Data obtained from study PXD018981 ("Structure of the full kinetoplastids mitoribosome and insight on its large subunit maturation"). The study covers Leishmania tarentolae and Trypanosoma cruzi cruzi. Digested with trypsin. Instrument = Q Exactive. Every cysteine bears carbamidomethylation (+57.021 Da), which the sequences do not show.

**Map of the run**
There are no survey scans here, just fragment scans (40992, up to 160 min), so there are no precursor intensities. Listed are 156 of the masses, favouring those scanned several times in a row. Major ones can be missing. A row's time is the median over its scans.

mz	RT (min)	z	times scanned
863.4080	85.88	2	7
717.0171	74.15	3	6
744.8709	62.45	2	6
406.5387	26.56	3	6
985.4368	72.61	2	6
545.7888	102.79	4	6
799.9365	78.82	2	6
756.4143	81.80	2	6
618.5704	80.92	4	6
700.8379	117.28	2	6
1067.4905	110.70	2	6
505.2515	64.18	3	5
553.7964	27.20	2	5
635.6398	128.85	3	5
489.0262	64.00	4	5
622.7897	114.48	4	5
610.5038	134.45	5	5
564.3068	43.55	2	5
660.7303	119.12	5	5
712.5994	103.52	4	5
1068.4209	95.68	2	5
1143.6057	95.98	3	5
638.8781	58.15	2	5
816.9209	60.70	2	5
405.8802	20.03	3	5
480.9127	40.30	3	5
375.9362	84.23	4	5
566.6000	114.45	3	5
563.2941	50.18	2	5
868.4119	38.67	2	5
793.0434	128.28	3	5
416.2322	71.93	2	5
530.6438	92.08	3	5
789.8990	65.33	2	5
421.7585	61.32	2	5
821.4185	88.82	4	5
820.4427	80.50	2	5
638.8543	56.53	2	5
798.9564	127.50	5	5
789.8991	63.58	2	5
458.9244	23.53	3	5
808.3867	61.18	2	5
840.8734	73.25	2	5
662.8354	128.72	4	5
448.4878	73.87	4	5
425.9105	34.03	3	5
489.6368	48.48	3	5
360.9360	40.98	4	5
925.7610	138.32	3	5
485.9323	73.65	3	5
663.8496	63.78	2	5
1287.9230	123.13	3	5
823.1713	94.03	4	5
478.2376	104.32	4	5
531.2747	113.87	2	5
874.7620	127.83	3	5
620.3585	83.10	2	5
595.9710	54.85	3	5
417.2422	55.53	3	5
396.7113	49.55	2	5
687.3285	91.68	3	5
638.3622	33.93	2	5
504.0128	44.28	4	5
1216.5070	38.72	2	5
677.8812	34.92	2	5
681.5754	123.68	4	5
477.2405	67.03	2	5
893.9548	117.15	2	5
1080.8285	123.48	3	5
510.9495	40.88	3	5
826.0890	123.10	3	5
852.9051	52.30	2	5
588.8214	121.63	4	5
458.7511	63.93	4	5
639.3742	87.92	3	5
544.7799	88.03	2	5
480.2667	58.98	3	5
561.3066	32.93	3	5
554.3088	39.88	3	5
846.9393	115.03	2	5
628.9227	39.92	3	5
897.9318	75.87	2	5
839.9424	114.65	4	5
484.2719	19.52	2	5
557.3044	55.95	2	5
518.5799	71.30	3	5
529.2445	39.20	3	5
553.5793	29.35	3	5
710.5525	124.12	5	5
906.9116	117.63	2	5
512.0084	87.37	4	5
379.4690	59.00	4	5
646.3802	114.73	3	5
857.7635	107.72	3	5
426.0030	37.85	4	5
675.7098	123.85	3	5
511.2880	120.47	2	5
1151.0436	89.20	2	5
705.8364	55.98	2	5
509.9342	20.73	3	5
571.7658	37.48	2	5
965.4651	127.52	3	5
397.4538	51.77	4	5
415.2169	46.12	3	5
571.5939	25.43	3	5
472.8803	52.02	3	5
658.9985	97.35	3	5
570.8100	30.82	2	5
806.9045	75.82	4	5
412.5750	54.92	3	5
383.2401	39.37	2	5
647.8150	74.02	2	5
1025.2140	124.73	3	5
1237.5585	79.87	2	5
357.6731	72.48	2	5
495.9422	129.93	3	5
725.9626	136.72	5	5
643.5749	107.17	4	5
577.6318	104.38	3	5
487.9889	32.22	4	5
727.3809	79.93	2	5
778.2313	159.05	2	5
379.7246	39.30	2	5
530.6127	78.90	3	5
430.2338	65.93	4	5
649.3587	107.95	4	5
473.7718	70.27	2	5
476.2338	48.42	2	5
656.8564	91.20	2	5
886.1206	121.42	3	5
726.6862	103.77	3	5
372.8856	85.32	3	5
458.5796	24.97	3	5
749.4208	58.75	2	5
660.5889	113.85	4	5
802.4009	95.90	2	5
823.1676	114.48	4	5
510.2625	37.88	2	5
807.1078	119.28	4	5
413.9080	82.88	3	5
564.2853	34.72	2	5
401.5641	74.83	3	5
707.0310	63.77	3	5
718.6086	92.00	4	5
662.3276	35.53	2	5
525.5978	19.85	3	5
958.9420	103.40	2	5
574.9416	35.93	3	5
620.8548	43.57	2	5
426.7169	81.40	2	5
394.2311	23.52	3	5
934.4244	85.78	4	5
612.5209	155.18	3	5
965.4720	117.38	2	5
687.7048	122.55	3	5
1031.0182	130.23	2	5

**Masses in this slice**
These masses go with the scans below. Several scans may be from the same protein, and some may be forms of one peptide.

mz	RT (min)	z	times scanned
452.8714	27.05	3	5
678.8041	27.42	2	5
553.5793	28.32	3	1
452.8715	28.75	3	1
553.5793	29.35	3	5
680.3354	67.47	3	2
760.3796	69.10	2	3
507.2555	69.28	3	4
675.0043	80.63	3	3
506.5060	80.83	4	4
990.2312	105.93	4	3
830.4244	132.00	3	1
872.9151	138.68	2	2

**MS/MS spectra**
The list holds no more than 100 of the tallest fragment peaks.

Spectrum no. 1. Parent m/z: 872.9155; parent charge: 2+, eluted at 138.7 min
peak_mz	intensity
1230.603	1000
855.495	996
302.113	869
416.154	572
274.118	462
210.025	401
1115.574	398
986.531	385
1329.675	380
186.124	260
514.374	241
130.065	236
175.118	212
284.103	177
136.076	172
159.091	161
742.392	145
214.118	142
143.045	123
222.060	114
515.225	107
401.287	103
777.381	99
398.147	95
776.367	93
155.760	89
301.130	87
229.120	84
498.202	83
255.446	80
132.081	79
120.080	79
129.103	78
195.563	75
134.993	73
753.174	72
Possible peptides:
1. DWNVDEMPEDLLLR: 0.99
From: Ubiquitin-like domain-containing protein (LtaPh_2522800, A0A640KJV3)
What each peak is: 175.118 y1, 401.287 y3, 514.374 y4, 855.495 y7, 986.531 y8, 1115.574 y9, 1230.603 y10, 1329.675 y11, 302.113 b2, 416.154 b3, 515.225 b4, 284.103 b2-H2O, 398.147 b3-H2O, 498.202 b4-NH3, 274.118 a2, 186.124 int NV-CO, 214.118 int NV, 229.120 int DL, 301.130 int WN, 159.091 W immonium

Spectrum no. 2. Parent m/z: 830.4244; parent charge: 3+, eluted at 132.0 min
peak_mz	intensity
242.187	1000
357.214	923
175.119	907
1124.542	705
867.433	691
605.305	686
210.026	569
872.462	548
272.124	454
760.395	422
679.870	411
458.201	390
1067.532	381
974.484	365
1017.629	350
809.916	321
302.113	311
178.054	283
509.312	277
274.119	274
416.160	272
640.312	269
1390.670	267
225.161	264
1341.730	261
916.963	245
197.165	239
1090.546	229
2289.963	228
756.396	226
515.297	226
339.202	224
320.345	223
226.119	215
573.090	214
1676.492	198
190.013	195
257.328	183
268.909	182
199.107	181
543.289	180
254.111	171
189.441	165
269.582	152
Possible peptides:
1. LKDWNVDEMPEDLLLRSPYR: 0.90
From: Ubiquitin-like domain-containing protein (LtaPh_2522800, A0A640KJV3)
What each peak is: 175.119 y1, 1017.629 y8, 509.312 y8^2, 679.870 y11^2, 809.916 y13^2, 867.433 y14^2, 916.963 y15^2, 1124.542 y18^2, 242.187 b2, 357.214 b3, 543.289 b4, 756.396 b6, 1341.730 y11-NH3, 225.161 b2-NH3, 339.202 b3-H2O, 640.312 b5-NH3, 1067.532 b18-H2O^2, 515.297 a4, 274.119 int DW-CO, 302.113 int DW

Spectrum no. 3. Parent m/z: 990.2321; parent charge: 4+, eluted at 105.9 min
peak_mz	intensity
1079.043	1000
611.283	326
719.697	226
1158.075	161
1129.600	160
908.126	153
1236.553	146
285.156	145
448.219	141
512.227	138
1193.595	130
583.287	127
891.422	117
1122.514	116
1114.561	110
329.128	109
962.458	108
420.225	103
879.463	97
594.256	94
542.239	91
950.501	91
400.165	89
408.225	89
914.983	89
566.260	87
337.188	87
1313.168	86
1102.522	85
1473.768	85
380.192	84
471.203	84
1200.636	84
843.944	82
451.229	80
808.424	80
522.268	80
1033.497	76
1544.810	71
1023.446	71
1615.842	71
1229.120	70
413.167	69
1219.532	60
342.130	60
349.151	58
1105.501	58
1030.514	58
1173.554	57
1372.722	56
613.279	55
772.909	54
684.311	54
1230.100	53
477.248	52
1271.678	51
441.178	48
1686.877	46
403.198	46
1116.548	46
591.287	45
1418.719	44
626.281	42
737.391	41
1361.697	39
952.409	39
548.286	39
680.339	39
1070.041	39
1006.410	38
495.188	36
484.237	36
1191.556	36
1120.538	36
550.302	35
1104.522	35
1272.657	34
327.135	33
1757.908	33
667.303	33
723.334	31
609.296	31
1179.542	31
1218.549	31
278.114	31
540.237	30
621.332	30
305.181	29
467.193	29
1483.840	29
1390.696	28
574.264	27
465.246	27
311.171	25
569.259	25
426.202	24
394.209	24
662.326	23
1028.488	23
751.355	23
Possible peptides: no peptide assigned

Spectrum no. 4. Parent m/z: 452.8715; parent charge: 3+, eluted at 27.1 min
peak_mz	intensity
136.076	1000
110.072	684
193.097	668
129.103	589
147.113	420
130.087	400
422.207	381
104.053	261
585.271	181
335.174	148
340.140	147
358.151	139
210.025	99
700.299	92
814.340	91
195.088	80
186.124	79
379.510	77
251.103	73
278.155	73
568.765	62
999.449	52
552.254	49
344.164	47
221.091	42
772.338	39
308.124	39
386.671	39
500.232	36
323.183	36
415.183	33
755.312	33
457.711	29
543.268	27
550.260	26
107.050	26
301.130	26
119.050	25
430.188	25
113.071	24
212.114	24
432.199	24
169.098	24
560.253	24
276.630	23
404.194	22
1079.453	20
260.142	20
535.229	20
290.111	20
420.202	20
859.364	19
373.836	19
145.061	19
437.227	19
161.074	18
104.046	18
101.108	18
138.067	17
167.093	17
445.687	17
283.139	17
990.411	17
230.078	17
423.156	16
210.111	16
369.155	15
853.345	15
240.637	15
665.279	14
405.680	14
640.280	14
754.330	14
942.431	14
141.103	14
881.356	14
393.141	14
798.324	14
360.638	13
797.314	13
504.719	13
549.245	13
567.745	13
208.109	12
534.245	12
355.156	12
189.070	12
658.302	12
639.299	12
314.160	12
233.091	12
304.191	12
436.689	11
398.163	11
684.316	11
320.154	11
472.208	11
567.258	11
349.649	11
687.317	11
Possible peptides:
1. GYHGKNDYSGMK: 0.99
From: Ubiquitin-like domain-containing protein (LtaPh_2522800, A0A640KJV3)
What each peak is: 147.113 y1, 278.155 y2, 335.174 y3, 422.207 y4, 585.271 y5, 700.299 y6, 814.340 y7, 942.431 y8, 999.449 y9, 500.232 y9^2, 568.765 y10^2, 379.510 y10^3, 221.091 b2, 358.151 b3, 543.268 b5, 772.338 b7, 386.671 b7^2, 1079.453 b10, 129.103 y1-H2O, 130.087 y1-NH3, 260.142 y2-H2O, 404.194 y4-H2O, 567.258 y5-H2O, 797.314 y7-NH3, 560.253 y10-NH3^2, 340.140 b3-H2O, 639.299 b6-H2O, 640.280 b6-NH3, 320.154 b6-H2O^2, 754.330 b7-H2O, 755.312 b7-NH3, 193.097 a2, 145.061 int SG, 161.074 int GM-CO, 167.093 int HG-CO, 186.124 int GK, 189.070 int GM, 195.088 int HG, 230.078 int ND, 233.091 int YS-H2O, 251.103 int YS, 301.130 int YH, 308.124 int YSG, 323.183 int HGK, 393.141 int NDY, 437.227 int HGKN, 101.108 K immonium, 104.053 M immonium, 110.072 H immonium, 136.076 Y immonium, 798.324 y7-NH3 M+1

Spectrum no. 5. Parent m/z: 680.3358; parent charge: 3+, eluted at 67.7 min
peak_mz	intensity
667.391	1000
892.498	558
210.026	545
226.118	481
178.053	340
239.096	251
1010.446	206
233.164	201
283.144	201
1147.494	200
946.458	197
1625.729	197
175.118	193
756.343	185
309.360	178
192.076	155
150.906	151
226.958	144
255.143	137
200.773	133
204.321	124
Possible peptides:
1. SPYREM[Oxidation]VMHPQPNLAPR: 0.55
2. SPYREMVM[Oxidation]HPQPNLAPR: 0.35
Too few site-determining ions to place the modification firmly.
From: Ubiquitin-like domain-containing protein (LtaPh_2522800, A0A640KJV3)
What each peak is (best match): 175.118 y1, 667.391 y6, 892.498 y8, 1010.446 b8, 1147.494 b9, 255.143 y2-NH3

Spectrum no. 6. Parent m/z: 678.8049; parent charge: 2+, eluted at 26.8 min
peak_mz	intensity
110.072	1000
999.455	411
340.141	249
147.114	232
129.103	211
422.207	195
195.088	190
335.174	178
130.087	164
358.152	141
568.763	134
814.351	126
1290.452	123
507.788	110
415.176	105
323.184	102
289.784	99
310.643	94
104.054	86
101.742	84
The same neutral mass as scan 4, at another charge and at about the same time. Recurring here: that scan's b3, y1, y3, y4, y7, y9 and y10^2.
Possible peptides:
1. GYHGKNDYSGMK: 0.99
From: Ubiquitin-like domain-containing protein (LtaPh_2522800, A0A640KJV3)
What each peak is: 147.114 y1, 335.174 y3, 422.207 y4, 814.351 y7, 999.455 y9, 568.763 y10^2, 358.152 b3, 415.176 b4, 129.103 y1-H2O, 130.087 y1-NH3, 340.141 b3-H2O, 195.088 int HG, 323.184 int HGK, 104.054 M immonium, 110.072 H immonium

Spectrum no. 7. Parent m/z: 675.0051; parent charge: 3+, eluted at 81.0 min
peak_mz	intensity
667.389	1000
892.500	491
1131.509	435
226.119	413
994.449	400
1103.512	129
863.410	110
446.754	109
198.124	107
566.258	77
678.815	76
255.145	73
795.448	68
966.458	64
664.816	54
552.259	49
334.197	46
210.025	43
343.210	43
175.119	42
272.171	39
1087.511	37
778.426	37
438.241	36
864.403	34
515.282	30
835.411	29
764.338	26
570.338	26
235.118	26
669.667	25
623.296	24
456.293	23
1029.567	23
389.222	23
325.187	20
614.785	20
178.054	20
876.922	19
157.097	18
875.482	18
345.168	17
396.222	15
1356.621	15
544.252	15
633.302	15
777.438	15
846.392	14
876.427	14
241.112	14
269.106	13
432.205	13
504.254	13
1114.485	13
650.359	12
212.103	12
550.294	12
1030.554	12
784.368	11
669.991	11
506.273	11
Possible peptides:
1. SPYREMVMHPQPNLAPR: 0.99
From: Ubiquitin-like domain-containing protein (LtaPh_2522800, A0A640KJV3)
What each peak is: 175.119 y1, 272.171 y2, 343.210 y3, 456.293 y4, 570.338 y5, 667.389 y6, 334.197 y6^2, 795.448 y7, 892.500 y8, 446.754 y8^2, 1029.567 y9, 515.282 y9^2, 504.254 b4, 633.302 b5, 764.338 b6, 863.410 b7, 432.205 b7^2, 994.449 b8, 1131.509 b9, 566.258 b9^2, 614.785 b10^2, 1356.621 b11, 678.815 b11^2, 784.368 b13^2, 876.427 b15^2, 255.145 y2-NH3, 650.359 y6-NH3, 778.426 y7-NH3, 875.482 y8-NH3, 438.241 y8-NH3^2, 1114.485 b9-NH3, 157.097 a2, 835.411 a7, 966.458 a8, 1103.512 a9, 198.124 int PQ-CO, 212.103 int PN, 226.119 int PQ, 235.118 int HP, 241.112 int MH-CO, 269.106 int MH, 325.187 int PNL, 396.222 int PNLA, 876.922 b15^2 M+1

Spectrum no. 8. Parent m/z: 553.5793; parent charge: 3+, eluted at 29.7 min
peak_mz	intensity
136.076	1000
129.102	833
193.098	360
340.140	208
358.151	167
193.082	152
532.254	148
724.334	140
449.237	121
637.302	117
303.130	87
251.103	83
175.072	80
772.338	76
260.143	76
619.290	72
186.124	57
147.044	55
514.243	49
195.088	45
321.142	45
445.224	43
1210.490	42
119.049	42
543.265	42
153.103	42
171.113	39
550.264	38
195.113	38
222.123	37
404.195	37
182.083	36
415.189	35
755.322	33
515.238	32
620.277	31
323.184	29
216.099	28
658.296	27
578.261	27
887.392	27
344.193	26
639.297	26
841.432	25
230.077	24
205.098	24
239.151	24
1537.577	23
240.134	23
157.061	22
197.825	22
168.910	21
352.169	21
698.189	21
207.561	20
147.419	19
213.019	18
Compared with scan 6, the neutral mass is about 302.12 Da heavier. Shared peaks include that scan's b3. Shifted by that mass: scan 6's y1 to 449.237 (y4 here), y3 to 637.302 (y6 here), y4 to 724.334 (y7 here).
Possible peptides:
1. GYHGKNDYSGMKQSS: 0.99
From: Ubiquitin-like domain-containing protein (LtaPh_2522800, A0A640KJV3)
What each peak is: 193.082 y2, 321.142 y3, 449.237 y4, 637.302 y6, 724.334 y7, 887.392 y8, 358.151 b3, 543.265 b5, 772.338 b7, 1210.490 b11, 175.072 y2-H2O, 303.130 y3-H2O, 619.290 y6-H2O, 620.277 y6-NH3, 340.140 b3-H2O, 639.297 b6-H2O, 755.322 b7-NH3, 193.098 a2, 186.124 int GK, 195.088 int HG, 216.099 int QS, 230.077 int ND, 251.103 int YS, 260.143 int MK, 323.184 int HGK, 344.193 int KQS, 404.195 int SGMK, 445.224 int GMKQ, 136.076 Y immonium

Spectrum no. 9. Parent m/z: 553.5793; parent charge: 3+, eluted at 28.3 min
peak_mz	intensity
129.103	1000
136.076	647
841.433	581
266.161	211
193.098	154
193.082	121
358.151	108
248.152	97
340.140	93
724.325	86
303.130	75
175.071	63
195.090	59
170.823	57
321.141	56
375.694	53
Same precursor as scan 8. Shared peaks include that scan's b3, y2, y3 and y7.
Possible peptides:
1. GYHGKNDYSGMKQSS: 0.90
From: Ubiquitin-like domain-containing protein (LtaPh_2522800, A0A640KJV3)
What each peak is: 193.082 y2, 321.141 y3, 724.325 y7, 358.151 b3, 175.071 y2-H2O, 303.130 y3-H2O, 340.140 b3-H2O, 193.098 a2, 136.076 Y immonium

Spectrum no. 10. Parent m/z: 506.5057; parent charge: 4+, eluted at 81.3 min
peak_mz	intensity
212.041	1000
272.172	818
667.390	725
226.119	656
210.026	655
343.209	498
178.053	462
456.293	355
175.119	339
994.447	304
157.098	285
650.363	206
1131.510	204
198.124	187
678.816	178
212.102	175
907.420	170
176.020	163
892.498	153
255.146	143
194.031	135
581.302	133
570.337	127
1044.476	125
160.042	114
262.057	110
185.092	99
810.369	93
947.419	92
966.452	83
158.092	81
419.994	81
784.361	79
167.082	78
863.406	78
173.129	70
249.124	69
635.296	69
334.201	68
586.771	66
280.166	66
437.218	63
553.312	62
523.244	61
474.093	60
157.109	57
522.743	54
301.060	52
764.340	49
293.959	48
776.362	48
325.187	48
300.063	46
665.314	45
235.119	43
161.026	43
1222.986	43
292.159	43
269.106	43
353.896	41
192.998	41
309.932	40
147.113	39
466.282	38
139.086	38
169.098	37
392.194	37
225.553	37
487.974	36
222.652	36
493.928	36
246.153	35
Same neutral mass as scan 7, in a different charge state and at about the same time. The peaks in common include that scan's y1, y2, y3, y4, y5, y6, y6^2 and y8.
Possible peptides:
1. SPYREMVMHPQPNLAPR: 0.99
From: Ubiquitin-like domain-containing protein (LtaPh_2522800, A0A640KJV3)
What each peak is: 175.119 y1, 272.172 y2, 343.209 y3, 456.293 y4, 570.337 y5, 667.390 y6, 334.201 y6^2, 892.498 y8, 185.092 b2, 764.340 b6, 863.406 b7, 994.447 b8, 1131.510 b9, 678.816 b11^2, 784.361 b13^2, 523.244 b13^3, 157.109 y1-H2O, 158.092 y1-NH3, 255.146 y2-NH3, 553.312 y5-NH3, 650.363 y6-NH3, 167.082 b2-H2O, 157.098 a2, 966.452 a8, 169.098 int AP, 198.124 int PQ-CO, 212.102 int PN, 226.119 int PQ, 235.119 int HP, 269.106 int MH, 325.187 int PNL, 437.218 int PQPN

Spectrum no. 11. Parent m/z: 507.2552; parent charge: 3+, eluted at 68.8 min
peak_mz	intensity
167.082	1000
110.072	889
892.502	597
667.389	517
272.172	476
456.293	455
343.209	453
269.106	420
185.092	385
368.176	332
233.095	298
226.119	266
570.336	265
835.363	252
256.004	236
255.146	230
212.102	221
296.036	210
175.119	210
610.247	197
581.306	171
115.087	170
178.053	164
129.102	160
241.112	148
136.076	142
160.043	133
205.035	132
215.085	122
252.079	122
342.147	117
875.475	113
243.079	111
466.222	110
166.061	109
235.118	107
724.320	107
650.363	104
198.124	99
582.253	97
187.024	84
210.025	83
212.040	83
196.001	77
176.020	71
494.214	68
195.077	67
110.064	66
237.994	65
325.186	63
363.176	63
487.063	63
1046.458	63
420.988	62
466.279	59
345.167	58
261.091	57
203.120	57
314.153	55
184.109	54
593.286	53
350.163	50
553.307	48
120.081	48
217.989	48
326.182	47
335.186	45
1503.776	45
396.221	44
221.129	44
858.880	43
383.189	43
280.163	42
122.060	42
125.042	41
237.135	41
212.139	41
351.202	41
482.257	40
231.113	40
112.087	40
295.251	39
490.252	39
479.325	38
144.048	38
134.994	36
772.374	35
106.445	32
Relative to scan 7, the neutral mass is about 503.25 Da lighter. The peaks in common include scan 7's y1, y2, y3, y4, y5, y6 and y8. Moved by the same mass: scan 7's b6 to 261.091 (b2 here).
Possible peptides:
1. EMVMHPQPNLAPR: 0.99
From: Ubiquitin-like domain-containing protein (LtaPh_2522800, A0A640KJV3)
What each peak is: 175.119 y1, 272.172 y2, 343.209 y3, 456.293 y4, 570.336 y5, 667.389 y6, 892.502 y8, 261.091 b2, 255.146 y2-NH3, 326.182 y3-NH3, 553.307 y5-NH3, 650.363 y6-NH3, 875.475 y8-NH3, 243.079 b2-H2O, 342.147 b3-H2O, 610.247 b5-H2O, 835.363 b7-H2O, 1046.458 b9-H2O, 233.095 a2, 184.109 int PN-CO, 198.124 int PQ-CO, 212.102 int PN, 226.119 int PQ, 235.118 int HP, 241.112 int MH-CO, 269.106 int MH, 325.186 int PNL, 363.176 int HPQ, 368.176 int VMH, 396.221 int PNLA, 110.072 H immonium, 112.087 R-NH3 immonium

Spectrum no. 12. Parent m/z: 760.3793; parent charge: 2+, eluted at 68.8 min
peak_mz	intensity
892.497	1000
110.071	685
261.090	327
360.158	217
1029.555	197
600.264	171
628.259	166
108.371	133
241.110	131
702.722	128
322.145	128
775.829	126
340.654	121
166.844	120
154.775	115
Against scan 7, this peptide measures about 503.25 Da lighter. The peaks in common include scan 7's y8 and y9. Shifted by that mass: that scan's b6 to 261.090 (b2 here), b7 to 360.158 (b3 here), b9 to 628.259 (b5 here).
Possible peptides:
1. EMVMHPQPNLAPR: 0.90
From: Ubiquitin-like domain-containing protein (LtaPh_2522800, A0A640KJV3)
What each peak is: 892.497 y8, 1029.555 y9, 261.090 b2, 360.158 b3, 628.259 b5, 600.264 a5, 110.071 H immonium

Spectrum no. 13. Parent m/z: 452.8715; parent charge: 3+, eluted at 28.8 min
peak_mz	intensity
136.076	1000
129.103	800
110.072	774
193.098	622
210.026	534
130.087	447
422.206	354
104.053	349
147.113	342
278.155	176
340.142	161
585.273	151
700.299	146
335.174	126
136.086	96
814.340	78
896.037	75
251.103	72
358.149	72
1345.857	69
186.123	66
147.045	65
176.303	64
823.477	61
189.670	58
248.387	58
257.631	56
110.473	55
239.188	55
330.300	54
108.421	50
The same precursor as scan 4, but 2 min later. Recurring here: scan 4's b3, y1, y2, y3, y4, y5, y6 and y7.
Possible peptides:
1. GYHGKNDYSGMK: 0.99
From: Ubiquitin-like domain-containing protein (LtaPh_2522800, A0A640KJV3)
What each peak is: 147.113 y1, 278.155 y2, 335.174 y3, 422.206 y4, 585.273 y5, 700.299 y6, 814.340 y7, 358.149 b3, 129.103 y1-H2O, 130.087 y1-NH3, 340.142 b3-H2O, 193.098 a2, 186.123 int GK, 251.103 int YS, 104.053 M immonium, 110.072 H immonium, 136.076 Y immonium

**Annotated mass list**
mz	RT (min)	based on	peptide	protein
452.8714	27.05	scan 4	GYHGKNDYSGMK	Ubiquitin-like domain-containing protein (A0A640KJV3)
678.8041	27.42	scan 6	GYHGKNDYSGMK	Ubiquitin-like domain-containing protein (A0A640KJV3)
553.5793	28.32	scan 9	GYHGKNDYSGMKQSS	Ubiquitin-like domain-containing protein (A0A640KJV3)
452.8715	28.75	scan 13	GYHGKNDYSGMK	Ubiquitin-like domain-containing protein (A0A640KJV3)
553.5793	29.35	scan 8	GYHGKNDYSGMKQSS	Ubiquitin-like domain-containing protein (A0A640KJV3)
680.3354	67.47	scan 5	SPYREM[Oxidation]VMHPQPNLAPR (site uncertain)	Ubiquitin-like domain-containing protein (A0A640KJV3)
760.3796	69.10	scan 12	EMVMHPQPNLAPR	Ubiquitin-like domain-containing protein (A0A640KJV3)
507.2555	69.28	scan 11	EMVMHPQPNLAPR	Ubiquitin-like domain-containing protein (A0A640KJV3)
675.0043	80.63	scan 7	SPYREMVMHPQPNLAPR	Ubiquitin-like domain-containing protein (A0A640KJV3)
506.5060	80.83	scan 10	SPYREMVMHPQPNLAPR	Ubiquitin-like domain-containing protein (A0A640KJV3)
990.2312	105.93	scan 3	not assigned	-
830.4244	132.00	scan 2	LKDWNVDEMPEDLLLRSPYR	Ubiquitin-like domain-containing protein (A0A640KJV3)
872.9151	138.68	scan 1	DWNVDEMPEDLLLR	Ubiquitin-like domain-containing protein (A0A640KJV3)

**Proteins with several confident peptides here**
- Scans 1, 2, 4, 5, 6, 7, 8, 9, 10, 11, 12 and 13: 6 peptides of Ubiquitin-like domain-containing protein (LtaPh_2522800, A0A640KJV3). These scans cover residues 183-215 and 222-236 of its 236 residues.